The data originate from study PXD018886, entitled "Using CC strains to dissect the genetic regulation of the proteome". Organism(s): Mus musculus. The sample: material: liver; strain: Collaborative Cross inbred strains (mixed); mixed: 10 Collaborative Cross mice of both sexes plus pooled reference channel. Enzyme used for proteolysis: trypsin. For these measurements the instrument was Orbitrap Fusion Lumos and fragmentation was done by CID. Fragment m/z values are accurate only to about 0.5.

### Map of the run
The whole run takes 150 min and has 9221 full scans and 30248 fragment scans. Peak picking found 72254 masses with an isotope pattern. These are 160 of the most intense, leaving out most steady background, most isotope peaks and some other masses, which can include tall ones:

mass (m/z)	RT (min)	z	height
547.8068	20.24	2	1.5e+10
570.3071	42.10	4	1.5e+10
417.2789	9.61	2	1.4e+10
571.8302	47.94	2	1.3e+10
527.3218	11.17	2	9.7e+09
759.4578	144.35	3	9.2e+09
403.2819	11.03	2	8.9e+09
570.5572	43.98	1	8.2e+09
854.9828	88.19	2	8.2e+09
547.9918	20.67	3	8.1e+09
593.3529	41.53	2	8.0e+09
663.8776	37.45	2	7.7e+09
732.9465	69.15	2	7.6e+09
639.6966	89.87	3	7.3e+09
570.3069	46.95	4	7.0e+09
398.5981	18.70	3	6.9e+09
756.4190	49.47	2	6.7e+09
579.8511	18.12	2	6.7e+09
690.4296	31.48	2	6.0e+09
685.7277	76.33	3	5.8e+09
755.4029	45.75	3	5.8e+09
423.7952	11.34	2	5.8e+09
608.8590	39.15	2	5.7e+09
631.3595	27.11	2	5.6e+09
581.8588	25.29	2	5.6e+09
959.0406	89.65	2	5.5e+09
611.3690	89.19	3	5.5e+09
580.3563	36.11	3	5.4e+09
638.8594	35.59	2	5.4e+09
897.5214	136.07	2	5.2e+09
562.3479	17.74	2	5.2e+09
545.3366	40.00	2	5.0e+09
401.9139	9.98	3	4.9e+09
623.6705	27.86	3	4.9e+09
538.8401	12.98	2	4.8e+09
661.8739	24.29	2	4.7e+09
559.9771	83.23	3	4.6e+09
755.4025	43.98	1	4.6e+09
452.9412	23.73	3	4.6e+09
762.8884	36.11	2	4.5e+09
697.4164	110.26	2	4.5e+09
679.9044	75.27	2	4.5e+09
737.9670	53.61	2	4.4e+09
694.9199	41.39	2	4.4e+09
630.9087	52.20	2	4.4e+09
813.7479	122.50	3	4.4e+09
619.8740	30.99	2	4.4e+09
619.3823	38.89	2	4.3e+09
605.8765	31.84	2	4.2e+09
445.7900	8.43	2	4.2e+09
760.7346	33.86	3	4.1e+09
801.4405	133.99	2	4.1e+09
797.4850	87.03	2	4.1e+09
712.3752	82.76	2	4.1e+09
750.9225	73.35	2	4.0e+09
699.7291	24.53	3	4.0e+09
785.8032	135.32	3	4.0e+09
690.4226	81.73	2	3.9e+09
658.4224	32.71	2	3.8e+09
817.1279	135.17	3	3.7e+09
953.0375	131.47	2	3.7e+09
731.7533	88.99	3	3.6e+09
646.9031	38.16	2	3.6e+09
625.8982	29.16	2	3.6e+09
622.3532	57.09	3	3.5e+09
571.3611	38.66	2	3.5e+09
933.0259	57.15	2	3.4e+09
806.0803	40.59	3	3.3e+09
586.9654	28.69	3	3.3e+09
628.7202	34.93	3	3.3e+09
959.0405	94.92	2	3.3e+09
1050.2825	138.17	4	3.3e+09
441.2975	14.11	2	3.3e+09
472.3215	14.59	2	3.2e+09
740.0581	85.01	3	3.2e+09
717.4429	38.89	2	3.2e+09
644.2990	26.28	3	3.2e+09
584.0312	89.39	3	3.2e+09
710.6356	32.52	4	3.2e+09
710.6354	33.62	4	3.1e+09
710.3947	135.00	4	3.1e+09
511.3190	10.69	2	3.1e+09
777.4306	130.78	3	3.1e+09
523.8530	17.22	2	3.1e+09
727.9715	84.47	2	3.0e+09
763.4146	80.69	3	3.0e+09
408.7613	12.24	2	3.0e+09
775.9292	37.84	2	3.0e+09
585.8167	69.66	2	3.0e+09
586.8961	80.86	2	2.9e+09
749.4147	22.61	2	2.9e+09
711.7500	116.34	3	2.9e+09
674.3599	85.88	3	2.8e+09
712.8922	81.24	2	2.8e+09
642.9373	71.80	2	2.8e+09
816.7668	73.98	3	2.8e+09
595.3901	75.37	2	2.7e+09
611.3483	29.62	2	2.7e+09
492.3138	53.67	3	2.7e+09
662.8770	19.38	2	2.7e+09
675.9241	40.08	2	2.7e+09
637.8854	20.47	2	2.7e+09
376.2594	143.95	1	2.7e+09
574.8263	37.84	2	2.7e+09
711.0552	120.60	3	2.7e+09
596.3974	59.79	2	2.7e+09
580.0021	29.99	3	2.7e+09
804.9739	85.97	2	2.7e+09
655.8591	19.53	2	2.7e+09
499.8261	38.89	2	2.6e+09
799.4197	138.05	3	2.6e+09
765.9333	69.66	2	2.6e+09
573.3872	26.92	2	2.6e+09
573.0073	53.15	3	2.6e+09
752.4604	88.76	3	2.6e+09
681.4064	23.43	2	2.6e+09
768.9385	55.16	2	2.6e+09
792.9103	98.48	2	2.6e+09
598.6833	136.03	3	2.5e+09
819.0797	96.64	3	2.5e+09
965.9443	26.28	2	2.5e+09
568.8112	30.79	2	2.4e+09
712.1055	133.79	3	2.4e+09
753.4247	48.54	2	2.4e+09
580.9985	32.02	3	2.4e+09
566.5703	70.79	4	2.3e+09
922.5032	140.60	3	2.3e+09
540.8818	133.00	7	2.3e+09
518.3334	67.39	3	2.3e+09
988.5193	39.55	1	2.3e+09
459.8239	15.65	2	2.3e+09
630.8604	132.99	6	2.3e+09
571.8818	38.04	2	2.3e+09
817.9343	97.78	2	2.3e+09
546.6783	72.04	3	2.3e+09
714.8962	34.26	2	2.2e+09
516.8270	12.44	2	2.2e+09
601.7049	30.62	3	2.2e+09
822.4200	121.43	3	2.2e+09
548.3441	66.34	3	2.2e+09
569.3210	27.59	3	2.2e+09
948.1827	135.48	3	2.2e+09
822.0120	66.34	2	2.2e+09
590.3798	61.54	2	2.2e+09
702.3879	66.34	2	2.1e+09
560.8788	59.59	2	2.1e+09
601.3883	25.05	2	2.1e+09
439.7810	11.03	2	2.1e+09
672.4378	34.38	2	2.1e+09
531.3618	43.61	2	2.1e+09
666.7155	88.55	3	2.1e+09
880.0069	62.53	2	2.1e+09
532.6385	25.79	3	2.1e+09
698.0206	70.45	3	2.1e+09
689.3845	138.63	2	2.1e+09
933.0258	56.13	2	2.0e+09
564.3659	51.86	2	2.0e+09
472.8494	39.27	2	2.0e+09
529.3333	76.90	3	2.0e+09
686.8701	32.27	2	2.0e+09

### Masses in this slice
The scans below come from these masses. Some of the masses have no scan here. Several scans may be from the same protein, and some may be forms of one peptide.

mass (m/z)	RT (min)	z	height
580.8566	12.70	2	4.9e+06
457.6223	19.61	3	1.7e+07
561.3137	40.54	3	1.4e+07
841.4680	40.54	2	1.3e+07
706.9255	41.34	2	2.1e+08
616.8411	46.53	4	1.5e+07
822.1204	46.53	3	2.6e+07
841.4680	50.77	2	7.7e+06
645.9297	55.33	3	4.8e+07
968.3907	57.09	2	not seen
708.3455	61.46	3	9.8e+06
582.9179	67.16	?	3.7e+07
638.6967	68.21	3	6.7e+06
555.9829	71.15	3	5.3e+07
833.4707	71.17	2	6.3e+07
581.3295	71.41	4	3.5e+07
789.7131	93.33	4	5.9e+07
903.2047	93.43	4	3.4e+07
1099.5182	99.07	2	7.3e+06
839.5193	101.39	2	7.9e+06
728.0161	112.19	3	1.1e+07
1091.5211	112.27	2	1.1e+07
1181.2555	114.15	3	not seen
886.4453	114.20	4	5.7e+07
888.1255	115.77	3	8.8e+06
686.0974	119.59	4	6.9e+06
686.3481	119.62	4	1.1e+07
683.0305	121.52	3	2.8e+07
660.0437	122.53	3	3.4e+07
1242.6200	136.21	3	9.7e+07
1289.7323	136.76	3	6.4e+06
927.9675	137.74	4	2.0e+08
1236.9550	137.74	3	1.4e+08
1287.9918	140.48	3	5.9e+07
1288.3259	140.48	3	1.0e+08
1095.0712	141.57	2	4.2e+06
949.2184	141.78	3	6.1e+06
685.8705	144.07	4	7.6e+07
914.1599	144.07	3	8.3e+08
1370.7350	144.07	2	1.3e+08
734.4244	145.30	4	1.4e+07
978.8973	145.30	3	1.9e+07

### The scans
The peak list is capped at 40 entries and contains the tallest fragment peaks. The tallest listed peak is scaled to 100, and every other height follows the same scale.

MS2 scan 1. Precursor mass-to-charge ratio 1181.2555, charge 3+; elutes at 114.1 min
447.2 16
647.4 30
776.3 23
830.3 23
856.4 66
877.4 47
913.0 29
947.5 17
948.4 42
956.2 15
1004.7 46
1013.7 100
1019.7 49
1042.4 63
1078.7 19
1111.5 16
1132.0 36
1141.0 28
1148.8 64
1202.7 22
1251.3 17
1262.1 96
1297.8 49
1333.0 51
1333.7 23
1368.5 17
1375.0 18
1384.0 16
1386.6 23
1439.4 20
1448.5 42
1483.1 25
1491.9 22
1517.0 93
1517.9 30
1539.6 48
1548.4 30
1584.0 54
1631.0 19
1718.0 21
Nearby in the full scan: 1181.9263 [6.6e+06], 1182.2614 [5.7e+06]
Top hit: [TMT6plex]-THTTC[Carbamidomethyl]PDC[Carbamidomethyl]PSPIDLSNPSALEAATESLAK[TMT6plex]
ID confidence: 99%
Other possibilities: none in contention
From: Fetuin-B (Fetub, Q9QXC1)
Labelled peaks: 447.2 y2 | 647.4 y4 | 776.3 y5 | 830.3 b5 | 856.4 b13++ | 877.4 y6 | 913.0 b14++ | 947.5 b15-H2O++ | 948.4 y7 | 956.2 b15++ | 1004.7 b16-H2O++ | 1013.7 b16++ | 1019.7 y8 | 1042.4 b7 | 1078.7 y19++ | 1132.0 b19-H2O++ | 1141.0 b19++ | 1148.8 y9 | 1202.7 b8 | 1262.1 b21++ | 1297.8 b22++ | 1333.0 y11 or b23++ | 1368.5 b10-H2O | 1375.0 b24-H2O++ or b24-NH3++ | 1384.0 b24++ | 1386.6 b10 | 1439.4 b25-H2O++ | 1448.5 b25++ | 1483.1 b26-H2O++ or b26-NH3++ | 1491.9 b26++ | 1517.0 y13 | 1517.9 y13 iso1 | 1548.4 b27++ | 1584.0 b28++ | 1631.0 y14 | 1718.0 y15

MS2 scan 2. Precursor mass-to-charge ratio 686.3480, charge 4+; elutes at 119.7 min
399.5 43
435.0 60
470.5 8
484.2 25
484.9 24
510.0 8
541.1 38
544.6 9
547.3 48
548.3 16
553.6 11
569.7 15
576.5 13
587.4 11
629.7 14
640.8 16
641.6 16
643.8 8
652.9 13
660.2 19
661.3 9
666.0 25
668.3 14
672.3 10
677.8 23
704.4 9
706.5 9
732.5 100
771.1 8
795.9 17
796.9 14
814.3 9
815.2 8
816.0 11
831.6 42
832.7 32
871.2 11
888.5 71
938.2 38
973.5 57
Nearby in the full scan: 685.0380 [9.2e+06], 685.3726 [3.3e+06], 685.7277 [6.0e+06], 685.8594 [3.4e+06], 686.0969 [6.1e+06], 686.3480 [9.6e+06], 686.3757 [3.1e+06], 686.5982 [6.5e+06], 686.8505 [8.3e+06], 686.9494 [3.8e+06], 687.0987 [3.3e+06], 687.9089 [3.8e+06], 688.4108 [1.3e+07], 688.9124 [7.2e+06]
Top hit: [TMT6plex]-AMDLHAVLAEMPQPHGPPMQWR via the M+1 peak
ID confidence: 99%
Other possibilities: none in contention
From: Nuclear receptor-binding protein 2 (Nrbp2, Q91V36)
Labelled peaks: 399.5 b5++ | 435.0 b6++ | 484.2 b7++ | 541.1 b8++ | 547.3 b3 | 548.3 b3 iso1 | 576.5 b9++ | 640.8 b10++ | 660.2 b4 | 661.3 b4 iso1 | 666.0 y11++ | 706.5 b11++ | 732.5 y19+++ | 795.9 y13++ | 814.3 y6 | 831.6 y14++ | 871.2 y7

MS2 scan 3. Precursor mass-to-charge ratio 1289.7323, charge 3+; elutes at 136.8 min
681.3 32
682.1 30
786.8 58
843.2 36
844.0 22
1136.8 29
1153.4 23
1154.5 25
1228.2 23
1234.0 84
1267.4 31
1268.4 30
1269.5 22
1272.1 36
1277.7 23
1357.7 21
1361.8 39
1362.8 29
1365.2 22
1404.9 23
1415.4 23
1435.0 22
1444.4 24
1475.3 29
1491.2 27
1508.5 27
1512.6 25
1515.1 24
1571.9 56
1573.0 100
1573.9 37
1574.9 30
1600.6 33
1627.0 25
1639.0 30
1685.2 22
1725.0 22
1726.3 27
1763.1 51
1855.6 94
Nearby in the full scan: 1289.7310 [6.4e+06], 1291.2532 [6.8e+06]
Top hit: [TMT6plex]-LTFFNSTLNTSGLVAQGEALPIPGAHRPGLVTK[TMT6plex] via the M+2 peak
ID confidence: 90%
Other possibilities: none in contention
From: Cytosolic 10-formyltetrahydrofolate dehydrogenase (Aldh1l1, Q8R0Y6)
Labelled peaks: 681.3 y11++ | 786.8 y13++ | 843.2 y14++ or y6 | 1136.8 y8 | 1153.4 b8 | 1267.4 b9 | 1268.4 b9 iso1 | 1361.8 y11 | 1362.8 y11 iso1 | 1365.2 b25++ | 1512.6 b12 | 1571.9 y13 | 1685.2 y14 | 1725.0 b14

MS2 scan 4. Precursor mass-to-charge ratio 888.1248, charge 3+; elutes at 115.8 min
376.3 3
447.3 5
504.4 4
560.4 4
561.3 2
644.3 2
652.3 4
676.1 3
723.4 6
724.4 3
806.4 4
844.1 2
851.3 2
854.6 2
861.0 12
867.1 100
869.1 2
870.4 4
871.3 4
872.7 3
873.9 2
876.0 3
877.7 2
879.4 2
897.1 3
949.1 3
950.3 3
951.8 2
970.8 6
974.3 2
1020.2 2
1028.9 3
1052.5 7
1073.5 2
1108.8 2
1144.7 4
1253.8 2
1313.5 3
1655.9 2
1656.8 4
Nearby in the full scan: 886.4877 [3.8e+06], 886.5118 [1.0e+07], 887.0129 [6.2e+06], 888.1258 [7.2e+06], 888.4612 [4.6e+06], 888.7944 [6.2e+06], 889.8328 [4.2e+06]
Top hit: [TMT6plex]-FFQPTVFTDVEDHM[Oxidation]YIAK[TMT6plex]
ID confidence: 99%
Other possibilities: none in contention
From: Cytosolic 10-formyltetrahydrofolate dehydrogenase (Aldh1l1, Q8R0Y6)
Labelled peaks: 376.3 y1 | 447.3 y2 | 504.4 y6++ | 560.4 y3 | 652.3 b3 | 676.1 y9++ | 723.4 y4 | 724.4 y4 iso1 | 870.4 y5 | 897.1 b13++ | 1108.8 b16++ | 1655.9 b12

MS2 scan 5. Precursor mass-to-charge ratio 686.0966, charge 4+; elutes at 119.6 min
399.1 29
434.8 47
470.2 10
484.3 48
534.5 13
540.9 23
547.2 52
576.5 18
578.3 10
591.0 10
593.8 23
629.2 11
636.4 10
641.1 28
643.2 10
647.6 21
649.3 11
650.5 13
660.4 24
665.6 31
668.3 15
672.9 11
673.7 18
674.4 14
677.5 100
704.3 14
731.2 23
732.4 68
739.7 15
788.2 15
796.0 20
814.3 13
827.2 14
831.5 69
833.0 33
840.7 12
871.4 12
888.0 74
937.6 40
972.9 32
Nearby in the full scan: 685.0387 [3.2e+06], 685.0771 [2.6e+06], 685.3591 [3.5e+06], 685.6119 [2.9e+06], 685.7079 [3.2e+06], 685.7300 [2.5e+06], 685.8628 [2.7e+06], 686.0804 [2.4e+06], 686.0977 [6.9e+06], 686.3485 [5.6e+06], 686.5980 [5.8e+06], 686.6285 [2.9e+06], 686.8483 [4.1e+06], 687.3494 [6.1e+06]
Top hit: [TMT6plex]-AMDLHAVLAEMPQPHGPPMQWR
ID confidence: 99%
Other possibilities: none in contention
From: Nuclear receptor-binding protein 2 (Nrbp2, Q91V36)
Labelled peaks: 434.8 b6++ | 484.3 b7++ | 540.9 b8++ | 547.2 b3 | 576.5 b9++ | 641.1 b10++ | 649.3 y17+++ | 660.4 b4 | 665.6 y11++ | 732.4 y19+++ | 796.0 y13++ | 814.3 y6 | 831.5 y14++ | 871.4 y7 | 888.0 y15++ | 937.6 y16++ | 972.9 y17++

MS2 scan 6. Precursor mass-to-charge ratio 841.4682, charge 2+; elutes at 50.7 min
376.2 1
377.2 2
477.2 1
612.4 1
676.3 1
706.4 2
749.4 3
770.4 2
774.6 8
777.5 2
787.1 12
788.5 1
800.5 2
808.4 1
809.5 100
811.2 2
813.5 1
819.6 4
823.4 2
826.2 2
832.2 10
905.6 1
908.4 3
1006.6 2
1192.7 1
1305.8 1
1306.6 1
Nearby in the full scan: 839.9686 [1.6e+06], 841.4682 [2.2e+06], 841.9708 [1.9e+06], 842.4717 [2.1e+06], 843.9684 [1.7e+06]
Top hit: [TMT6plex]-M[Oxidation]LGETMPSITK[TMT6plex]
ID confidence: 99%
Other possibilities: none in contention
From: Methylmalonate-semialdehyde/malonate-semialdehyde dehydrogenase [acylating], mitochondrial (Aldh6a1, Q9EQ20)
Labelled peaks: 376.2 y1 | 749.4 a5 | 774.6 y5 | 777.5 b5 | 832.2 parent-H2O++ | 908.4 b6

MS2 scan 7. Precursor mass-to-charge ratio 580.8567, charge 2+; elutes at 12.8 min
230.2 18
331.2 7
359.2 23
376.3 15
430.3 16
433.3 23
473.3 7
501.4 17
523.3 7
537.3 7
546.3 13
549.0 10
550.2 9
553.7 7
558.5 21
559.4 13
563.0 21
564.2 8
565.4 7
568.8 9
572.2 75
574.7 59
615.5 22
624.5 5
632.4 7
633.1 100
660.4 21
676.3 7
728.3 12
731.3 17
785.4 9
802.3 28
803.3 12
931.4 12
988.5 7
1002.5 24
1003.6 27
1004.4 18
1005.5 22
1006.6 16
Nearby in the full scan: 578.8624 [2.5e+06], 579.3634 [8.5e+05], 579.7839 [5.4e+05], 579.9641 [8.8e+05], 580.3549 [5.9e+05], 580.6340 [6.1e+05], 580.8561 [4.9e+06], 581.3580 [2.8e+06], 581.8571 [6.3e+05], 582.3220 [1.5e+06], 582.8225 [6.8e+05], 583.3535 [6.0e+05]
Top hit: [TMT6plex]-EAANLGK[TMT6plex]
ID confidence: 99%
Other possibilities: none in contention
From: Thioredoxin reductase 3 (Txnrd3, Q99MD6)
Labelled peaks: 331.2 a1 | 359.2 b1 | 376.3 y1 | 430.3 b2 | 433.3 y2 | 473.3 a3 | 501.4 b3 | 546.3 y3 | 572.2 parent-H2O++ | 615.5 b4 | 660.4 y4 | 728.3 b5 | 731.3 y5 | 785.4 b6 | 802.3 y6 | 803.3 y6 iso1

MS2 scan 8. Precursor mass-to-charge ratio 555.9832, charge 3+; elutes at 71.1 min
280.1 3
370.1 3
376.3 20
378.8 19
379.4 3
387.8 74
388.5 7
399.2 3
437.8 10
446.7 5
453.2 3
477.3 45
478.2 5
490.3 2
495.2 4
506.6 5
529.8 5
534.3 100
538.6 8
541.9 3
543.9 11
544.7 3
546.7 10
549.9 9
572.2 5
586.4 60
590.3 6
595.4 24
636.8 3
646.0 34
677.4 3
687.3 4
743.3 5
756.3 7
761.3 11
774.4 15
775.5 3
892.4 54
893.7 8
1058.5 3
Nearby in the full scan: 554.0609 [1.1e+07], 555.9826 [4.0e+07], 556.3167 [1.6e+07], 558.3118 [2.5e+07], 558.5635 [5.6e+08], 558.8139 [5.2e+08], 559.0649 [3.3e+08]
Against scan 6, the neutral mass is about 15.99 Da lighter. The peaks in common include that scan's y1 and y5. Moved by the same mass: scan 6's b5 to 761.3, b6 to 892.4.
Top hit: [TMT6plex]-MLGETMPSITK[TMT6plex]
ID confidence: 99%
Other possibilities: none in contention
From: Methylmalonate-semialdehyde/malonate-semialdehyde dehydrogenase [acylating], mitochondrial (Aldh6a1, Q9EQ20)
Labelled peaks: 376.3 y1 | 378.8 y5-H2O++ | 387.8 y5++ | 437.8 b6-H2O++ | 446.7 b6++ | 453.2 y6++ | 477.3 y2 | 478.2 y2 iso1 | 529.8 b8-H2O++ | 538.6 b8++ | 549.9 parent-H2O+++ | 586.4 b9-H2O++ | 590.3 y3 | 595.4 b9++ | 636.8 b10-H2O++ | 646.0 b10++ | 677.4 y4 | 743.3 b5-H2O | 761.3 b5 | 774.4 y5 | 775.5 y5 iso1 | 892.4 b6 | 1058.5 b8-H2O

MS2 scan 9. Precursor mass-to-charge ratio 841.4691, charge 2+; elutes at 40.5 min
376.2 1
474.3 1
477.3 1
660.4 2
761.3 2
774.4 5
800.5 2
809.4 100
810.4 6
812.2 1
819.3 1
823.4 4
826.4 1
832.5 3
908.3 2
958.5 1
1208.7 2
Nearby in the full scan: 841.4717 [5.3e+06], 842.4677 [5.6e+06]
Same precursor as scan 6, but 10 min earlier. A modification may sit on another residue here, which would move the fragments between the two sites. Shared peaks include scan 6's b6, y1 and y5.
Top hit: [TMT6plex]-MLGETM[Oxidation]PSITK[TMT6plex]
ID confidence: 90%
Other possibilities: none in contention
From: Methylmalonate-semialdehyde/malonate-semialdehyde dehydrogenase [acylating], mitochondrial (Aldh6a1, Q9EQ20)
Labelled peaks: 376.2 y1 | 474.3 b2 | 477.3 y2 | 774.4 y5 | 832.5 parent-H2O++ | 908.3 b6

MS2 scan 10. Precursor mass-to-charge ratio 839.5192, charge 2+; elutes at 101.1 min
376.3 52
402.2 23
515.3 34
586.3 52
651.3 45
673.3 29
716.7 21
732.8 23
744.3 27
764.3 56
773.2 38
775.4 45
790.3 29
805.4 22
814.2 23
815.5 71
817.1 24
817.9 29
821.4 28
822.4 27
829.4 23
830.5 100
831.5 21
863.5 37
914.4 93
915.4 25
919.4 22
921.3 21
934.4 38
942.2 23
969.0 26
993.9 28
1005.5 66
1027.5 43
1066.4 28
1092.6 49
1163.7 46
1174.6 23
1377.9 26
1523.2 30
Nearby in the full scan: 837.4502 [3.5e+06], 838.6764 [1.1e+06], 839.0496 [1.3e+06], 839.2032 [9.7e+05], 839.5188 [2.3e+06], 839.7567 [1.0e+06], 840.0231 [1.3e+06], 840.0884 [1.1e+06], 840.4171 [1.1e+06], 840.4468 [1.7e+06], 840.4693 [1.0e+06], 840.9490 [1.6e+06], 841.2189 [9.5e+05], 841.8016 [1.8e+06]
Top hit: [TMT6plex]-ATLASAAVLFQK[TMT6plex]
ID confidence: 99%
Other possibilities: none in contention
From: Phenazine biosynthesis-like domain-containing protein 2 (Pbld2, Q9CXN7)
Labelled peaks: 376.3 y1 | 402.2 b2 | 515.3 b3 | 586.3 b4 | 651.3 y3 | 673.3 b5 | 744.3 b6 | 764.3 y4 | 815.5 b7 | 830.5 parent-H2O++ | 863.5 y5 | 914.4 b8 | 915.4 b8 iso1 | 934.4 y6 | 1005.5 y7 | 1027.5 b9 | 1092.6 y8 | 1163.7 y9 | 1174.6 b10 | 1377.9 y11

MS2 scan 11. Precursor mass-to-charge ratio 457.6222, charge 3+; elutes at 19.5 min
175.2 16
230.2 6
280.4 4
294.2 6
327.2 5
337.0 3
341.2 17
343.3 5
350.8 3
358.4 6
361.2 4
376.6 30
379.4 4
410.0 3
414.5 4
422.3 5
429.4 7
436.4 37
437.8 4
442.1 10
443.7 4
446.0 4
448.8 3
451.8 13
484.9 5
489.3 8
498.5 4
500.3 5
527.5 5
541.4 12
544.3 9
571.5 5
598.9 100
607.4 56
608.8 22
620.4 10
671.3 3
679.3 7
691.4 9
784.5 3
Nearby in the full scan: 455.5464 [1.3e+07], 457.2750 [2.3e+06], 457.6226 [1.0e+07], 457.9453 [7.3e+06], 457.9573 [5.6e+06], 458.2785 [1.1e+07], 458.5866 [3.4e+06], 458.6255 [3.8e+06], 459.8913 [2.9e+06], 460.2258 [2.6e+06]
Top hit: [TMT6plex]-K[TMT6plex]IGNPLDR
ID confidence: 99%
Other possibilities: none in contention
From: Cytosolic 10-formyltetrahydrofolate dehydrogenase (Aldh1l1, Q8R0Y6)
Labelled peaks: 175.2 y1 | 294.2 b1++ | 350.8 b2++ | 379.4 b3++ | 436.4 b4++ | 451.8 parent-H2O+++ | 484.9 b5++ | 500.3 y4 | 541.4 b6++ | 598.9 b7++ | 671.3 y6 | 784.5 y7

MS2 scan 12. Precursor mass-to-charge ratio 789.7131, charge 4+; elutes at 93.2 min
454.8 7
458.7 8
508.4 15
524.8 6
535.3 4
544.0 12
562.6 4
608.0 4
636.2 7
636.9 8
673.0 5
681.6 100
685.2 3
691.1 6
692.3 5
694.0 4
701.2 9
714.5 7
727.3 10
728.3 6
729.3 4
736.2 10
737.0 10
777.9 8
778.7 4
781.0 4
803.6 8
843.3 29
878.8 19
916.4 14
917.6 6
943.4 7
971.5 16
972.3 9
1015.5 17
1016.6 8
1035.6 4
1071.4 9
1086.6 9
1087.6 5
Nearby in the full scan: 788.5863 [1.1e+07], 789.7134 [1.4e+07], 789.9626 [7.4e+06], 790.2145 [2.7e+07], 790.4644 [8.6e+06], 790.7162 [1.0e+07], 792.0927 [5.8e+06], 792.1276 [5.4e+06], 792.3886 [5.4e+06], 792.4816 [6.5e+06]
Top hit: [TMT6plex]-TLNTSGLVAQGEALPIPGAHRPGLVTK[TMT6plex]
ID confidence: 90%
Other possibilities: none in contention
From: Cytosolic 10-formyltetrahydrofolate dehydrogenase (Aldh1l1, Q8R0Y6)
Labelled peaks: 458.7 b7++ | 508.4 b8++ | 544.0 b9++ | 681.6 y11++ | 727.3 b13-H2O++ | 736.2 b13++ | 803.6 b6 | 843.3 y6 or y14++ | 878.8 y15++ | 916.4 b7 | 943.4 y16++ | 971.5 y17++ | 1015.5 b8 | 1016.6 b8 iso1 | 1035.6 y18++ | 1071.4 y19++ | 1086.6 b9 | 1087.6 b9 iso1

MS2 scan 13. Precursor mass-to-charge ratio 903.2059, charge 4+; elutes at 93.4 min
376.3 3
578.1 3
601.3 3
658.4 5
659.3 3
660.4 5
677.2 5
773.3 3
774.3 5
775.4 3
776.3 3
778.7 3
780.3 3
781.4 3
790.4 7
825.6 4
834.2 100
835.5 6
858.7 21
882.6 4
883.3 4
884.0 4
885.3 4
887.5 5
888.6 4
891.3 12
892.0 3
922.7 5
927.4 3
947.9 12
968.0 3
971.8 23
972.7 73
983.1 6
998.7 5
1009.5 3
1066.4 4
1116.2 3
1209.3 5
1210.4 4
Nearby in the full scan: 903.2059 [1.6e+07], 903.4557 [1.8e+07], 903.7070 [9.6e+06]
Top hit: [TMT6plex]-SVTVTC[Carbamidomethyl]EFFESQAQVPGDENPAVTQGPQK[TMT6plex] via the M+1 peak
ID confidence: 90%
Other possibilities: none in contention
From: Fetuin-B (Fetub, Q9QXC1)
Labelled peaks: 376.3 y1 | 601.3 y3 | 658.4 y4 | 834.2 y14++ | 858.7 b13++ | 887.5 y6 | 888.6 y6 iso1 | 922.7 b14++ | 947.9 y16++ | 971.8 b15++ | 983.1 y17++

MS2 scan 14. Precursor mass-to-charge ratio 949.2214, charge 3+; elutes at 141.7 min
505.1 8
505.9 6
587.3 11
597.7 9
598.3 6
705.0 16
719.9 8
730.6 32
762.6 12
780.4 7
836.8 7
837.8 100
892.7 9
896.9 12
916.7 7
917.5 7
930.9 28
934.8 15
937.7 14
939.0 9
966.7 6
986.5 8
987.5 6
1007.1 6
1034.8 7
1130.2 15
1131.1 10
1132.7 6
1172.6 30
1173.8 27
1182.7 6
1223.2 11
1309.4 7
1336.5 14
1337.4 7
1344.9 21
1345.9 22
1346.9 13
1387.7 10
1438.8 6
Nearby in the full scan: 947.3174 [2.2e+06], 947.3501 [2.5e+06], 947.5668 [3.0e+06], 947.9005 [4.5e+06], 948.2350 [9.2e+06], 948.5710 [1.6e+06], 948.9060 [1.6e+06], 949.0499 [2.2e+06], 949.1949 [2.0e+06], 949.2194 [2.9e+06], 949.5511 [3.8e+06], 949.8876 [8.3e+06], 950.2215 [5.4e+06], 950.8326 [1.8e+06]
Top hit: unassigned

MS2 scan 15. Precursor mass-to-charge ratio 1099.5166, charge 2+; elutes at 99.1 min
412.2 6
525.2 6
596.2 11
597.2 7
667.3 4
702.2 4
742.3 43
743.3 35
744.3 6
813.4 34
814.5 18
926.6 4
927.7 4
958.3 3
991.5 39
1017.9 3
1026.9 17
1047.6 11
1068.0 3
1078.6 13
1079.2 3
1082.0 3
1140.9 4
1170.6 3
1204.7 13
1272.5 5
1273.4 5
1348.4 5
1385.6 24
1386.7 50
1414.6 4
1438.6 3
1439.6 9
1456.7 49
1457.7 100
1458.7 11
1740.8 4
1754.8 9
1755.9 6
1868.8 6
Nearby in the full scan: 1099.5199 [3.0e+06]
Top hit: [TMT6plex]-M[Oxidation]NEDTGTDYLAPWQLAQ
ID confidence: 90%
Other possibilities: none in contention
From: Prostaglandin reductase 2 (Ptgr2, Q8VDQ1)
Labelled peaks: 742.3 y6 | 813.4 y7 | 814.5 y7 iso1 | 926.6 y8 | 1204.7 y10 | 1272.5 b9 | 1273.4 b9 iso1 | 1385.6 b10 | 1438.6 b11-H2O | 1439.6 b11-NH3 | 1456.7 b11

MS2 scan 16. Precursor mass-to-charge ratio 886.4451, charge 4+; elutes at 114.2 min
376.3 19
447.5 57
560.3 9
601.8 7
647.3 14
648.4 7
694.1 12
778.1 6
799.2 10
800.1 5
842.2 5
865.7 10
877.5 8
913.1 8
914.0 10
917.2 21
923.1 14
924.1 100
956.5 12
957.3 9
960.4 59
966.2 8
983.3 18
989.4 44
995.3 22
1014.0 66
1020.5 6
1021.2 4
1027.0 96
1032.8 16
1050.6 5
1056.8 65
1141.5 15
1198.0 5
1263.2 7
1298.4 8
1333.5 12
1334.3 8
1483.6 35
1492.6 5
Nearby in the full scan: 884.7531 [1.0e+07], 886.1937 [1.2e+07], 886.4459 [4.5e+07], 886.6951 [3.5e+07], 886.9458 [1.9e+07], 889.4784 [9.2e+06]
Relative to scan 1, the neutral mass is about 1.01 Da heavier. Shared peaks include that scan's b14++, b15++, b16++, b19++, y2, y4 and y6.
Top hit: [TMT6plex]-THTTC[Carbamidomethyl]PDC[Carbamidomethyl]PSPIDLSN[Deamidated]PSALEAATESLAK[TMT6plex]
ID confidence: 70%
Other possibilities: [TMT6plex]-THTTC[Carbamidomethyl]PDC[Carbamidomethyl]PSPIDLSNPSALEAATESLAK[TMT6plex] via the M+1 peak (25%)
The extra dalton could be deamidation or an isotope peak.
From: Fetuin-B (Fetub, Q9QXC1)
Labelled peaks under the best match: 376.3 y1 | 447.5 y2 | 560.3 y3 | 601.8 b8++ | 647.3 y4 | 648.4 y4 iso1 | 694.1 b10++ | 799.2 b12++ | 877.5 y6 | 913.1 b14++ | 956.5 b15++ | 1014.0 b16++ | 1141.5 b19++ | 1198.0 b20++ | 1298.4 b22++ | 1333.5 b23++ | 1483.6 b11 | 1492.6 b26++

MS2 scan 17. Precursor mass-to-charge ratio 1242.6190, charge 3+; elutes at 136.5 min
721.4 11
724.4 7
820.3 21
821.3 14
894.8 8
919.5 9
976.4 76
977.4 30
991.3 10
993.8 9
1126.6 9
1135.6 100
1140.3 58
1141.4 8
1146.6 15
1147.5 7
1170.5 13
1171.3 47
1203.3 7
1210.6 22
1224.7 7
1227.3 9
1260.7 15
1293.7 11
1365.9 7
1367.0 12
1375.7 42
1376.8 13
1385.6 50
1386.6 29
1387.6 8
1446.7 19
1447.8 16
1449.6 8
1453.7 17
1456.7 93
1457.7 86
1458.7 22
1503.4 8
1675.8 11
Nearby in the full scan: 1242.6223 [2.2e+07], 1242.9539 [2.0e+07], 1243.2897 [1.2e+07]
Top hit: [TMT6plex]-M[Oxidation]NEDTGTDYLAPWQLAQVADGGGIGVVEESK[TMT6plex] via the M+1 peak
ID confidence: 45%
Other possibilities: [TMT6plex]-M[Oxidation]N[Deamidated]EDTGTDYLAPWQLAQVADGGGIGVVEESK[TMT6plex] (20%); [TMT6plex]-M[Oxidation]NEDTGTDYLAPWQ[Deamidated]LAQVADGGGIGVVEESK[TMT6plex] (10%); [TMT6plex]-M[Oxidation]NEDTGTDYLAPWQLAQ[Deamidated]VADGGGIGVVEESK[TMT6plex] (5%)
From: Prostaglandin reductase 2 (Ptgr2, Q8VDQ1)
Labelled peaks under the best match: 721.4 y4 | 919.5 y6 | 976.4 y7 or b7-H2O | 991.3 b15++ | 993.8 y18++ | 1135.6 y20++ | 1140.3 b18++ | 1146.6 y9 | 1147.5 y9 iso1 | 1170.5 y21++ | 1227.3 y22++ | 1260.7 y11 | 1375.7 y12 | 1376.8 y12 iso1 | 1385.6 b10 | 1386.6 b10 iso1 | 1446.7 y13 | 1447.8 y13 iso1 | 1456.7 b11 | 1457.7 b11 iso1 | 1675.8 b30++

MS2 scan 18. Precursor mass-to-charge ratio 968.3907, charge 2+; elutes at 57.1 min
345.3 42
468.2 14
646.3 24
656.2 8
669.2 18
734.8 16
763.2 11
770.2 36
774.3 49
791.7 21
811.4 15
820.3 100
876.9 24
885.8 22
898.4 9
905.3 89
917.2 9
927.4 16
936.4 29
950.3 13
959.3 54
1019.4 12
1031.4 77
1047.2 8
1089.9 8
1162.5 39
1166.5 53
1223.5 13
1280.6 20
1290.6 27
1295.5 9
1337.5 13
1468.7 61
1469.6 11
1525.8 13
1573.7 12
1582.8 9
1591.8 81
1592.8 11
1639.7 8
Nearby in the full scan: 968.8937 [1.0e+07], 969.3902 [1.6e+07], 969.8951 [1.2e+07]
Top hit: [TMT6plex]-DPGM[Oxidation]GAMGGM[Oxidation]GGGMGGGMF
ID confidence: 98%
Other possibilities: none in contention
From: 60 kDa heat shock protein, mitochondrial (Hspd1, P63038)
Labelled peaks: 345.3 b1 | 468.2 y5 | 646.3 b4 | 656.2 y7 | 770.2 y9 | 774.3 b6 | 905.3 b7 | 917.2 y10 | 959.3 parent-H2O++ | 1019.4 b9 | 1031.4 y12 | 1162.5 y13 | 1166.5 b10 | 1223.5 b11 | 1280.6 b12 | 1290.6 y15 | 1337.5 b13 | 1468.7 b14 | 1469.6 b14 iso1 | 1525.8 b15 | 1573.7 y18-H2O | 1582.8 b16 | 1591.8 y18 | 1592.8 y18 iso1 | 1639.7 b17

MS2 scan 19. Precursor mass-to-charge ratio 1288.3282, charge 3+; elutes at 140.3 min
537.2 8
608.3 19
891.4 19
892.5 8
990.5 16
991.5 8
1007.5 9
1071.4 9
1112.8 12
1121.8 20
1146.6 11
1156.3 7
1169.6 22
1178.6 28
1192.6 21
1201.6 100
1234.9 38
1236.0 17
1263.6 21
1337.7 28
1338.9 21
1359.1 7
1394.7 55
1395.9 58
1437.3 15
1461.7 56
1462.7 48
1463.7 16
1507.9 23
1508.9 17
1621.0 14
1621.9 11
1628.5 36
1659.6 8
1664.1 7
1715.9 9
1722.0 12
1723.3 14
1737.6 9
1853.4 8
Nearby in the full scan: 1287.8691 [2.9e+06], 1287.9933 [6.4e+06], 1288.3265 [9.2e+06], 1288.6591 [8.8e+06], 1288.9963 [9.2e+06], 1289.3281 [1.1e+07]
Top hit: [TMT6plex]-C[Carbamidomethyl]FAPWVGVAEDPVTGSTHTLLGPYWSEELGK[TMT6plex] via the M+1 peak
ID confidence: 90%
Other possibilities: none in contention
From: Phenazine biosynthesis-like domain-containing protein 2 (Pbld2, Q9CXN7)
Labelled peaks: 537.2 b2 | 608.3 b3 | 891.4 b5 or y6 | 990.5 b6 | 991.5 b6 iso1 | 1071.4 b18++ | 1112.8 b19-H2O++ | 1121.8 b19++ | 1146.6 b8 | 1201.6 y20++ | 1234.9 b21++ | 1263.6 b22++ | 1337.7 y9 | 1359.1 y23++ | 1394.7 y10 | 1461.7 b11 | 1462.7 b11 iso1 | 1507.9 y11 | 1508.9 y11 iso1 | 1621.0 y12 | 1621.9 y12 iso1 | 1722.0 y13

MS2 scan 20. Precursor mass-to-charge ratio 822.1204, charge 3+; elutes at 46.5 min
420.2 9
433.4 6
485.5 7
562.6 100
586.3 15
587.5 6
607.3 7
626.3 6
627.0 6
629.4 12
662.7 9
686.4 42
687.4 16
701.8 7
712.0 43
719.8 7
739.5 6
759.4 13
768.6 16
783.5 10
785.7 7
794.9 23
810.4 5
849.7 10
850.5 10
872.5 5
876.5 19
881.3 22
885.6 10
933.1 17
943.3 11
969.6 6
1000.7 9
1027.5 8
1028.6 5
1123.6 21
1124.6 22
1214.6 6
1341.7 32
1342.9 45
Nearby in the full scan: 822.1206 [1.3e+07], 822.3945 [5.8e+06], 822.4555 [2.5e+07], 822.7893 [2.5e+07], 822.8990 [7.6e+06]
Top hit: [TMT6plex]-AATLPNTEGEQPGPSVGPVGK[TMT6plex]
ID confidence: 99%
Other possibilities: none in contention
From: Nitric oxide synthase-interacting protein (Nosip, Q9D6T0)
Labelled peaks: 433.4 y2 | 485.5 y8++ | 562.6 y10++ | 586.3 b4 | 607.3 b10++ | 626.3 y11++ | 629.4 y4 | 686.4 y5 | 687.4 y5 iso1 | 739.5 b13-H2O++ | 872.5 y7 | 969.6 y8 | 1027.5 b8 | 1028.6 b8 iso1 | 1123.6 y10 | 1341.7 b11

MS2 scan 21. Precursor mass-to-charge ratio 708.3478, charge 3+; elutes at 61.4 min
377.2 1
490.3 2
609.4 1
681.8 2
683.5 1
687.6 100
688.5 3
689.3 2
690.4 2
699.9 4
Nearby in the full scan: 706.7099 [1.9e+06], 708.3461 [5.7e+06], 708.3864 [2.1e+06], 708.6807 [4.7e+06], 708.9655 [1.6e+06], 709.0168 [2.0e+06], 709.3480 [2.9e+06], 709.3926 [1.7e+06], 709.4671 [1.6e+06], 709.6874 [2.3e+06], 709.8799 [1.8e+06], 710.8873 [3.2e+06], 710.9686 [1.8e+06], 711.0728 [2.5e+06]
Top hit: unidentified

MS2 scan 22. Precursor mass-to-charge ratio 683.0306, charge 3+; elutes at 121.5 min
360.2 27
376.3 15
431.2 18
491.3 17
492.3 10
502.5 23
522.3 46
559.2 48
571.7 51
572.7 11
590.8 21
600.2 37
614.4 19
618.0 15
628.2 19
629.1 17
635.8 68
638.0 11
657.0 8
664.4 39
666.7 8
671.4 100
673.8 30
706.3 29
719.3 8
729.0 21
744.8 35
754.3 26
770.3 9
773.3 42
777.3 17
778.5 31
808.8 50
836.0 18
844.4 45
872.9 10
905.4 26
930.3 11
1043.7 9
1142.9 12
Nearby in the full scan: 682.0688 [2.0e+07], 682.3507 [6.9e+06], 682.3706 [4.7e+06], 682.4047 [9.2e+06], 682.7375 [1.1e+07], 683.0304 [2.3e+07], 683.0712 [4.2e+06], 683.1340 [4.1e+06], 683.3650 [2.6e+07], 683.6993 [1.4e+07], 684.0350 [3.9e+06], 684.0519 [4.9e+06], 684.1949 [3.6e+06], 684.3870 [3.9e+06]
Top hit: [TMT6plex]-ENTLN[Deamidated]QLVGAAFGAAGQR
ID confidence: 45%
Other possibilities: [TMT6plex]-EN[Deamidated]TLNQLVGAAFGAAGQR (40%); [TMT6plex]-ENTLNQ[Deamidated]LVGAAFGAAGQR (15%)
The doubt is over which residue is modified.
From: Methylmalonate-semialdehyde/malonate-semialdehyde dehydrogenase [acylating], mitochondrial (Aldh6a1, Q9EQ20)
Labelled peaks under the best match: 360.2 y3 | 431.2 y4 | 522.3 b7++ | 559.2 y6 or y12++ | 571.7 b8++ | 600.2 b9++ | 635.8 b10++ | 671.4 b11++ | 706.3 y7 | 744.8 b12++ | 773.3 b13++ | 777.3 y8 | 808.8 b14++ | 844.4 b15++ | 872.9 b16++ | 905.4 y10 | 930.3 b6 | 1043.7 b7

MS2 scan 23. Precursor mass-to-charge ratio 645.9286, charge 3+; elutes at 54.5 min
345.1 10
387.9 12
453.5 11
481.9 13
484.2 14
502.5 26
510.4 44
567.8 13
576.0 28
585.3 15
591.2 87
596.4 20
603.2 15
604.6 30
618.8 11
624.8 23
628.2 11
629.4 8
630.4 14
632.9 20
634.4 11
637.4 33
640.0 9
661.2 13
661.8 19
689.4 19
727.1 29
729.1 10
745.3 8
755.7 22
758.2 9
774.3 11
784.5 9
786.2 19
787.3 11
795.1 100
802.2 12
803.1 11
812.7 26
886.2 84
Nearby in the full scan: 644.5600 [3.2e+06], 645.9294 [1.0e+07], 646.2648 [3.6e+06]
Top hit: [TMT6plex]-DPGMGAM[Oxidation]GGMGGGMGGGM[Oxidation]F
ID confidence: 45%
Other possibilities: [TMT6plex]-DPGM[Oxidation]GAMGGMGGGMGGGM[Oxidation]F (35%)
The doubt is over which residue is modified.
From: 60 kDa heat shock protein, mitochondrial (Hspd1, P63038), if the peptide is right
Labelled peaks under the best match: 345.1 b1 | 484.2 y5 | 510.4 b9++ | 576.0 b10++ | 604.6 b11++ | 630.4 b4 | 632.9 b12++ | 640.0 parent-H2O+++ | 727.1 b14++ | 729.1 y8 | 758.2 b6 | 786.2 y9 | 787.3 y9 iso1 | 886.2 b18++

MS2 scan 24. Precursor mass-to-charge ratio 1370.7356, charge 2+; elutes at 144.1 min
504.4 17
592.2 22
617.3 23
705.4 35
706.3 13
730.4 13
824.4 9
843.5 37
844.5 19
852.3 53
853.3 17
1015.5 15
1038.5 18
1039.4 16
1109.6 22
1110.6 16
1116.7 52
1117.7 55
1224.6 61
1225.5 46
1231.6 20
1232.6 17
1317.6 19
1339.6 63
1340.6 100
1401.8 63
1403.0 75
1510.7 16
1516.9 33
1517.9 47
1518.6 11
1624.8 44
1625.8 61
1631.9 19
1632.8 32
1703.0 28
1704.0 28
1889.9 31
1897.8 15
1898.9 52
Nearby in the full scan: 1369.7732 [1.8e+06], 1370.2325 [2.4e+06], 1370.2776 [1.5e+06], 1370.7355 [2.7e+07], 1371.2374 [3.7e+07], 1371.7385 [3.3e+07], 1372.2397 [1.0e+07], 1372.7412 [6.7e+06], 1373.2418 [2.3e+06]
Top hit: [TMT6plex]-GGFTIFWADDGLDTGDLLLQK[TMT6plex]
ID confidence: 99%
Other possibilities: none in contention
From: Cytosolic 10-formyltetrahydrofolate dehydrogenase (Aldh1l1, Q8R0Y6)
Labelled peaks: 504.4 y2 | 592.2 b4 | 617.3 y3 | 705.4 b5 | 706.3 b5 iso1 | 730.4 y4 | 824.4 a6 | 843.5 y5 | 844.5 y5 iso1 | 852.3 b6 | 853.3 b6 iso1 | 1015.5 y7 | 1038.5 b7 | 1109.6 b8 | 1110.6 b8 iso1 | 1116.7 y8 | 1224.6 b9 | 1225.5 b9 iso1 | 1231.6 y9 | 1232.6 y9 iso1 | 1339.6 b10 | 1401.8 y11 | 1516.9 y12 | 1624.8 b13 | 1631.9 y13 | 1703.0 y14 | 1704.0 y14 iso1 | 1897.8 b16

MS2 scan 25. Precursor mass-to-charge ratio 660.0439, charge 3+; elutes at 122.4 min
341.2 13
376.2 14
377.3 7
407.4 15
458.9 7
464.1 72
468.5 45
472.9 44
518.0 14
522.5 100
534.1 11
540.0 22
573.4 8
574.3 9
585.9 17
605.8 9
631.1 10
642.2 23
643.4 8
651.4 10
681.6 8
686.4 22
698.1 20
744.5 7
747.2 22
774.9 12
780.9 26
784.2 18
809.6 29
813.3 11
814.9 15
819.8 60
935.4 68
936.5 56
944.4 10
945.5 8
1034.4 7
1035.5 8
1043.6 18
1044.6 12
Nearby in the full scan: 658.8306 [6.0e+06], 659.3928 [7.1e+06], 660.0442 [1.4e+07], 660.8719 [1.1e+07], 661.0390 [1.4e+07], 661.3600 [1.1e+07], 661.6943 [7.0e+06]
Top hit: [TMT6plex]-ISSVQSIVPALEIANAH
ID confidence: 90%
Other possibilities: none in contention
From: 60 kDa heat shock protein, mitochondrial (Hspd1, P63038)
Labelled peaks: 341.2 y3 | 468.5 y9++ | 472.9 b7++ | 518.0 y10++ | 522.5 b8++ | 574.3 y11++ | 744.5 b5 | 774.9 y15++ or b13-H2O++ | 784.2 b13++ | 809.6 y16-H2O++ | 813.3 b6-H2O | 819.8 b14++ | 935.4 y9 | 944.4 b7 | 1034.4 y10 | 1043.6 b8 | 1044.6 b8 iso1

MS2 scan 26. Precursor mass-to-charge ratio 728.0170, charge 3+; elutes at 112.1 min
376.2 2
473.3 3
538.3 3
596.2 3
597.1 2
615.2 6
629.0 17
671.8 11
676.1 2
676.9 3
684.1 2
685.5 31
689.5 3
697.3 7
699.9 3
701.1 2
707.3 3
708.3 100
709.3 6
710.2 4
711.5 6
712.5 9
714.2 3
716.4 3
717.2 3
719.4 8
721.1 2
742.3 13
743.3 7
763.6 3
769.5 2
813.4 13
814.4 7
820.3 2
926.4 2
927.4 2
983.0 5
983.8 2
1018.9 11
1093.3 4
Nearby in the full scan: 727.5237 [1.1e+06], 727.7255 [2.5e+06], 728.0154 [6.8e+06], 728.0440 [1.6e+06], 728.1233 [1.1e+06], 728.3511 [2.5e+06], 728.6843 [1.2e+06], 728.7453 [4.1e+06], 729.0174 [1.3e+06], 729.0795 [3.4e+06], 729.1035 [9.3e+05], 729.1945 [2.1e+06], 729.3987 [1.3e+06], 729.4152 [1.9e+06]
Top hit: [TMT6plex]-MNEDTGTDYLAPWQLAQ
ID confidence: 90%
Other possibilities: none in contention
From: Prostaglandin reductase 2 (Ptgr2, Q8VDQ1)
Labelled peaks: 629.0 b9++ | 685.5 b10++ | 719.4 b4 | 742.3 y6 | 743.3 y6 iso1 | 813.4 y7 | 814.4 y7 iso1 | 820.3 b5 | 983.0 b15++ | 1018.9 b16++

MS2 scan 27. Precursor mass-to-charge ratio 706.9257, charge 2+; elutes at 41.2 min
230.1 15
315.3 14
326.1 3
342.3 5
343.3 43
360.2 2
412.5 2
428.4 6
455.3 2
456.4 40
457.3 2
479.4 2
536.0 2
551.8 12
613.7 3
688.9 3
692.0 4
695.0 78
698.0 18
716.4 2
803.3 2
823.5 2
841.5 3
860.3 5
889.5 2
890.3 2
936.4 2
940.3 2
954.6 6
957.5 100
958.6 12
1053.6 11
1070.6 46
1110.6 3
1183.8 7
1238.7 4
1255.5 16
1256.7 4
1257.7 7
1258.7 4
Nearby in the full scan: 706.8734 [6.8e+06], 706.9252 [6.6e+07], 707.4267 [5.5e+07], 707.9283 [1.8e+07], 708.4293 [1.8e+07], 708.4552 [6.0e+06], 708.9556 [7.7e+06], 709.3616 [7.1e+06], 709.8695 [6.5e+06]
Top hit: [TMT6plex]-ILPGSGSLVGQR
ID confidence: 99%
Other possibilities: none in contention
From: Cytosolic 10-formyltetrahydrofolate dehydrogenase (Aldh1l1, Q8R0Y6)
Labelled peaks: 315.3 a1 | 342.3 y3-H2O | 343.3 b1 | 360.2 y3 | 428.4 a2 | 456.4 b2 | 457.3 b2 iso1 | 479.4 y10++ | 698.0 parent-H2O++ | 716.4 y7 | 823.5 b7-H2O | 841.5 b7 | 860.3 y9 | 954.6 b8 | 957.5 y10 | 958.6 y10 iso1 | 1053.6 b9 | 1070.6 y11 | 1110.6 b10 | 1238.7 b11

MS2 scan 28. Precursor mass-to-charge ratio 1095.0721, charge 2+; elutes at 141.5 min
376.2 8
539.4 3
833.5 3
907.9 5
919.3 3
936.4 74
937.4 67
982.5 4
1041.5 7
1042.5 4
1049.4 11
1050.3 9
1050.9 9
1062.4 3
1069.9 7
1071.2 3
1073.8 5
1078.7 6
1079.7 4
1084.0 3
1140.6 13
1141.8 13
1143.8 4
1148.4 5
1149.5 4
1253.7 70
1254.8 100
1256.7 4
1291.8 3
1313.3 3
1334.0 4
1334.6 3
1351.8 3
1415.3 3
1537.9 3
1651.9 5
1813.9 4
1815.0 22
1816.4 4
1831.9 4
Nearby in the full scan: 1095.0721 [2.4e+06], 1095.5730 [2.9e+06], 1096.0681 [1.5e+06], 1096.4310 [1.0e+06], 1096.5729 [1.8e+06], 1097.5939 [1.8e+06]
Top hit: [TMT6plex]-EPVGVC[Carbamidomethyl]GIVIPWNYPLM[Oxidation]
ID confidence: 85%
Other possibilities: none in contention
From: Cytosolic 10-formyltetrahydrofolate dehydrogenase (Aldh1l1, Q8R0Y6)
Labelled peaks: 376.2 y3 | 936.4 y7 | 1041.5 b8 | 1042.5 b8 iso1 | 1049.4 y8 | 1050.3 y8 iso1 | 1140.6 b9 | 1253.7 b10 | 1813.9 b14

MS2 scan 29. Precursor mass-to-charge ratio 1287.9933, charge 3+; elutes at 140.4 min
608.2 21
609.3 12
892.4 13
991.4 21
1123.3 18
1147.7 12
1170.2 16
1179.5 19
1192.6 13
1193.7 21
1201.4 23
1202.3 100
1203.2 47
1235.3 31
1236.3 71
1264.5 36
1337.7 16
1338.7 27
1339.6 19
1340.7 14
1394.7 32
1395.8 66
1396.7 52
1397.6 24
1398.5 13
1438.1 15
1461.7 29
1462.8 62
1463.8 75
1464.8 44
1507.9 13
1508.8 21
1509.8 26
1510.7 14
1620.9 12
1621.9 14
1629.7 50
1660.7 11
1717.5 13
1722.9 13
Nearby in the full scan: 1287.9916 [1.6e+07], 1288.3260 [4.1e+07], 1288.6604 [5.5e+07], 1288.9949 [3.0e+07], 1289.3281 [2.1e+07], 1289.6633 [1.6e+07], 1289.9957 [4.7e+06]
Top hit: [TMT6plex]-C[Carbamidomethyl]FAPWVGVAEDPVTGSTHTLLGPYWSEELGK[TMT6plex]
ID confidence: 60%
Other possibilities: none in contention
From: Phenazine biosynthesis-like domain-containing protein 2 (Pbld2, Q9CXN7), if the peptide is right
Labelled peaks: 608.2 b3 | 991.4 y26+++ | 1192.6 y20-NH3++ or y20-H2O++ | 1201.4 y20++ | 1337.7 y9 | 1394.7 y10 | 1461.7 b11 | 1507.9 y11 | 1620.9 y12 | 1621.9 y12 iso1

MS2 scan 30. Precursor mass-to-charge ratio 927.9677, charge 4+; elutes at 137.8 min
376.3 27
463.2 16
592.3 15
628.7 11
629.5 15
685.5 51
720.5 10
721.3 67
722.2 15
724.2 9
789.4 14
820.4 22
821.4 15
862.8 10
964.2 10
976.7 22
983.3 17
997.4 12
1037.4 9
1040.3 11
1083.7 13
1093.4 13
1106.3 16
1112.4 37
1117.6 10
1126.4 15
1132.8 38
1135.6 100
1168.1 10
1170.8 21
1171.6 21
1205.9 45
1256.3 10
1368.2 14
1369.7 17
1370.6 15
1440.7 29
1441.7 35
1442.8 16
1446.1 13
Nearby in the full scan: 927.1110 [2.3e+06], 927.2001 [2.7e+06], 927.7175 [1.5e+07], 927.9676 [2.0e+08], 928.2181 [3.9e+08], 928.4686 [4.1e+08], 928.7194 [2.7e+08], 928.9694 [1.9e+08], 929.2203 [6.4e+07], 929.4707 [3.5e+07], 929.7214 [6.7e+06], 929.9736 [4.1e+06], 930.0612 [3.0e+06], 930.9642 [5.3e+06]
Top hit: [TMT6plex]-MNEDTGTDYLAPWQLAQVADGGGIGVVEESK[TMT6plex]
ID confidence: 90%
Other possibilities: none in contention
From: Prostaglandin reductase 2 (Ptgr2, Q8VDQ1)
Labelled peaks: 376.3 y1 | 463.2 y2 | 592.3 y3 | 685.5 b10++ | 721.3 y4 | 722.2 y4 iso1 | 724.2 y13++ | 820.4 y5 or b5 | 976.7 y7 | 983.3 b15++ | 1093.4 b8 | 1170.8 y21++ | 1256.3 b9 | 1369.7 b10 | 1370.6 b10 iso1 | 1440.7 b11

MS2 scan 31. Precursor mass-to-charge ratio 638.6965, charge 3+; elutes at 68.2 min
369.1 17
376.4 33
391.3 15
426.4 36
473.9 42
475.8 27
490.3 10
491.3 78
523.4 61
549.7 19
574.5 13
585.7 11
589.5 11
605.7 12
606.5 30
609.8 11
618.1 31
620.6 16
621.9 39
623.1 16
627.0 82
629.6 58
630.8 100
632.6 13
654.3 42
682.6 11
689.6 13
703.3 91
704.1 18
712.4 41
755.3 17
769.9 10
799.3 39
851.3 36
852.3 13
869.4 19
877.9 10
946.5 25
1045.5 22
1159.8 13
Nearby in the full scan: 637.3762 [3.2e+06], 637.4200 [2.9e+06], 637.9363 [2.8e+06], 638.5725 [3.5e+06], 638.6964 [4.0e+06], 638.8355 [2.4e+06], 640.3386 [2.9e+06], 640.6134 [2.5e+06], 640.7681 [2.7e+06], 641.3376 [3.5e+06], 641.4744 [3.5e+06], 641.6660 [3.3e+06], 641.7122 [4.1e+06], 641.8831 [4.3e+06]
Top hit: [TMT6plex]-LQAGTVFVNTYN[Deamidated]K[TMT6plex]
ID confidence: 99%
Other possibilities: none in contention
From: Cytosolic 10-formyltetrahydrofolate dehydrogenase (Aldh1l1, Q8R0Y6)
Labelled peaks: 376.4 y1 | 391.3 b6-H2O++ | 473.9 b7++ | 475.8 y6-H2O++ | 491.3 y2 | 523.4 b8++ | 621.9 b10-H2O++ | 630.8 b10++ | 632.6 parent-H2O+++ | 654.3 y3 | 703.3 b11-H2O++ | 712.4 b11++ | 755.3 y4 | 769.9 b12++ | 799.3 b6 | 869.4 y5 | 946.5 b7 | 1045.5 b8

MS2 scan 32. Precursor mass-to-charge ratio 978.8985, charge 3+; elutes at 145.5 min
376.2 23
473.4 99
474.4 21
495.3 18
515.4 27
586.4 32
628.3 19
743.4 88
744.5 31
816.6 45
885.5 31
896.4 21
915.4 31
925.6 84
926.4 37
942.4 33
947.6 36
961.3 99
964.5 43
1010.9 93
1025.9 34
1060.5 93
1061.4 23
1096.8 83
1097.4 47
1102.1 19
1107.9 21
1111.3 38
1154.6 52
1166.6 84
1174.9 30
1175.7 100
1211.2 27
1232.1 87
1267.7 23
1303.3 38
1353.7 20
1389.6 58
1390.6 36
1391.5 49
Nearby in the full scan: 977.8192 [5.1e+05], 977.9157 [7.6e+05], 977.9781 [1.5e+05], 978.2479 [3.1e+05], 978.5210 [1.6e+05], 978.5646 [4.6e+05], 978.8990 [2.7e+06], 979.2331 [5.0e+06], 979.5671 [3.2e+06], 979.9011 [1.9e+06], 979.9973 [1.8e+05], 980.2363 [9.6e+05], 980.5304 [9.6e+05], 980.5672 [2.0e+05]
Top hit: [TMT6plex]-TALLDAAGVASLLTTAEAVVTEIPK[TMT6plex] + a sodium ion in place of a proton (+21.982 Da) (site open)
ID confidence: 90%
Other possibilities: none in contention
From: 60 kDa heat shock protein, mitochondrial (Hspd1, P63038)
Labelled peaks: 376.2 y1 | 473.4 y2 | 474.4 y2 iso1 | 515.4 b3 | 586.4 y3 | 628.3 b4 | 743.4 b5 | 744.5 b5 iso1 | 816.6 y5 | 885.5 b7 | 915.4 y6 | 925.6 b17++ | 942.4 b8 | 947.6 y16++ | 961.3 b18++ | 1010.9 b19++ | 1025.9 y18++ | 1060.5 b20++ | 1096.8 y20++ | 1102.1 b21-H2O++ or b21-NH3++ | 1154.6 y21++ | 1174.9 b22++ | 1211.2 y22++ | 1232.1 b23++ | 1267.7 y23++

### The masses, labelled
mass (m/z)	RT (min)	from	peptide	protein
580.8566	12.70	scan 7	[TMT6plex]-EAANLGK[TMT6plex]	Txnrd3
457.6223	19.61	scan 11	[TMT6plex]-K[TMT6plex]IGNPLDR	Aldh1l1
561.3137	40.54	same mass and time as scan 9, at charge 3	[TMT6plex]-MLGETM[Oxidation]PSITK[TMT6plex]	Aldh6a1
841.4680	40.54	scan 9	[TMT6plex]-MLGETM[Oxidation]PSITK[TMT6plex]	Aldh6a1
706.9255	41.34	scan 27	[TMT6plex]-ILPGSGSLVGQR	Aldh1l1
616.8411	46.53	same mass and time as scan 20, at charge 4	[TMT6plex]-AATLPNTEGEQPGPSVGPVGK[TMT6plex]	Nosip
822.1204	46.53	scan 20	[TMT6plex]-AATLPNTEGEQPGPSVGPVGK[TMT6plex]	Nosip
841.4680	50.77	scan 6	[TMT6plex]-M[Oxidation]LGETMPSITK[TMT6plex]	Aldh6a1
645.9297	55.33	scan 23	[TMT6plex]-DPGMGAM[Oxidation]GGMGGGMGGGM[Oxidation]F (only a guess)	Hspd1, if the peptide is right
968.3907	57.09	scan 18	[TMT6plex]-DPGM[Oxidation]GAMGGM[Oxidation]GGGMGGGMF	Hspd1
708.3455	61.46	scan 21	not assigned	-
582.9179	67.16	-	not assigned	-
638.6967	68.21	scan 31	[TMT6plex]-LQAGTVFVNTYN[Deamidated]K[TMT6plex]	Aldh1l1
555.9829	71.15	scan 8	[TMT6plex]-MLGETMPSITK[TMT6plex]	Aldh6a1
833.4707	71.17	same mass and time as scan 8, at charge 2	[TMT6plex]-MLGETMPSITK[TMT6plex]	Aldh6a1
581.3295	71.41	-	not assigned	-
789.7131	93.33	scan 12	[TMT6plex]-TLNTSGLVAQGEALPIPGAHRPGLVTK[TMT6plex]	Aldh1l1
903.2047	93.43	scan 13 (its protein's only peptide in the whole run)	[TMT6plex]-SVTVTC[Carbamidomethyl]EFFESQAQVPGDENPAVTQGPQK[TMT6plex] via the M+1 peak	Fetub (rests on one peptide)
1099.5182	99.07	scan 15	[TMT6plex]-M[Oxidation]NEDTGTDYLAPWQLAQ	Ptgr2
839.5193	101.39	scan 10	[TMT6plex]-ATLASAAVLFQK[TMT6plex]	Pbld2
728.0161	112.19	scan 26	[TMT6plex]-MNEDTGTDYLAPWQLAQ	Ptgr2
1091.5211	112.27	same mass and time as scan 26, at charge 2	[TMT6plex]-MNEDTGTDYLAPWQLAQ	Ptgr2
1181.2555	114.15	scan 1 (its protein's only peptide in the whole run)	[TMT6plex]-THTTC[Carbamidomethyl]PDC[Carbamidomethyl]PSPIDLSNPSALEAATESLAK[TMT6plex]	Fetub (rests on one peptide)
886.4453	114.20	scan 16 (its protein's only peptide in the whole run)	[TMT6plex]-THTTC[Carbamidomethyl]PDC[Carbamidomethyl]PSPIDLSN[Deamidated]PSALEAATESLAK[TMT6plex] (uncertain)	Fetub (rests on one peptide)
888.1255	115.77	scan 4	[TMT6plex]-FFQPTVFTDVEDHM[Oxidation]YIAK[TMT6plex]	Aldh1l1
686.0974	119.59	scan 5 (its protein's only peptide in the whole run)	[TMT6plex]-AMDLHAVLAEMPQPHGPPMQWR	Nrbp2 (rests on one peptide)
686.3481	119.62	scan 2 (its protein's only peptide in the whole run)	[TMT6plex]-AMDLHAVLAEMPQPHGPPMQWR via the M+1 peak	Nrbp2 (rests on one peptide)
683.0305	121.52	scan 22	[TMT6plex]-ENTLN[Deamidated]QLVGAAFGAAGQR (site uncertain)	Aldh6a1
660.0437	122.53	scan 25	[TMT6plex]-ISSVQSIVPALEIANAH	Hspd1
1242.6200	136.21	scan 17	[TMT6plex]-M[Oxidation]NEDTGTDYLAPWQLAQVADGGGIGVVEESK[TMT6plex] via the M+1 peak (modification uncertain)	Ptgr2
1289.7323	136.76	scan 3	[TMT6plex]-LTFFNSTLNTSGLVAQGEALPIPGAHRPGLVTK[TMT6plex] via the M+2 peak	Aldh1l1
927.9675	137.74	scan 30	[TMT6plex]-MNEDTGTDYLAPWQLAQVADGGGIGVVEESK[TMT6plex]	Ptgr2
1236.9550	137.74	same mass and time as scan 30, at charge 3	[TMT6plex]-MNEDTGTDYLAPWQLAQVADGGGIGVVEESK[TMT6plex]	Ptgr2
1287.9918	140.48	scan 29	[TMT6plex]-C[Carbamidomethyl]FAPWVGVAEDPVTGSTHTLLGPYWSEELGK[TMT6plex] (uncertain)	Pbld2, if the peptide is right
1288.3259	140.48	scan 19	[TMT6plex]-C[Carbamidomethyl]FAPWVGVAEDPVTGSTHTLLGPYWSEELGK[TMT6plex] via the M+1 peak	Pbld2
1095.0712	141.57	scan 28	[TMT6plex]-EPVGVC[Carbamidomethyl]GIVIPWNYPLM[Oxidation]	Aldh1l1
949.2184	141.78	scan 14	not assigned	-
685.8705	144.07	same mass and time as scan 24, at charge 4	[TMT6plex]-GGFTIFWADDGLDTGDLLLQK[TMT6plex]	Aldh1l1
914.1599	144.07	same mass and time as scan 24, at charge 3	[TMT6plex]-GGFTIFWADDGLDTGDLLLQK[TMT6plex]	Aldh1l1
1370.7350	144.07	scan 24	[TMT6plex]-GGFTIFWADDGLDTGDLLLQK[TMT6plex]	Aldh1l1
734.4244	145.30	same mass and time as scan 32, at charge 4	[TMT6plex]-TALLDAAGVASLLTTAEAVVTEIPK[TMT6plex] + a sodium ion in place of a proton (+21.982 Da) (site open)	Hspd1
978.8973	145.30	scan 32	[TMT6plex]-TALLDAAGVASLLTTAEAVVTEIPK[TMT6plex] plus a sodium ion in place of a proton (+21.982 Da), site not determined	Hspd1

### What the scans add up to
- Scans 1, 13 and 16: 2 peptides of Fetuin-B (Fetub, Q9QXC1). These scans cover residues 150-178 and 258-286 of its 388 residues.
- Scans 3, 4, 11, 12, 24, 27, 28 and 31: 8 peptides of Cytosolic 10-formyltetrahydrofolate dehydrogenase (Aldh1l1, Q8R0Y6). These scans cover residues 130-150, 242-274, 562-578, 625-636, 735-742, 785-802 and 853-865 of its 902 residues.
- Scans 6, 8, 9 and 22: 2 peptides of Methylmalonate-semialdehyde/malonate-semialdehyde dehydrogenase [acylating], mitochondrial (Aldh6a1, Q9EQ20). These scans cover residues 155-165 and 299-316 of its 535 residues.
- Scans 10 and 19: 2 peptides of Phenazine biosynthesis-like domain-containing protein 2 (Pbld2, Q9CXN7). These scans cover residues 82-93 and 217-247 of its 288 residues. Scan 29 may belong here too.
- Scans 15, 17, 26 and 30: 2 peptides of Prostaglandin reductase 2 (Ptgr2, Q8VDQ1). These scans cover residues 56-86 of its 351 residues.
- Scans 18, 25 and 32: 3 peptides of 60 kDa heat shock protein, mitochondrial (Hspd1, P63038). These scans cover residues 251-267, 527-551 and 555-573 of its 573 residues. Scan 23 may belong here too.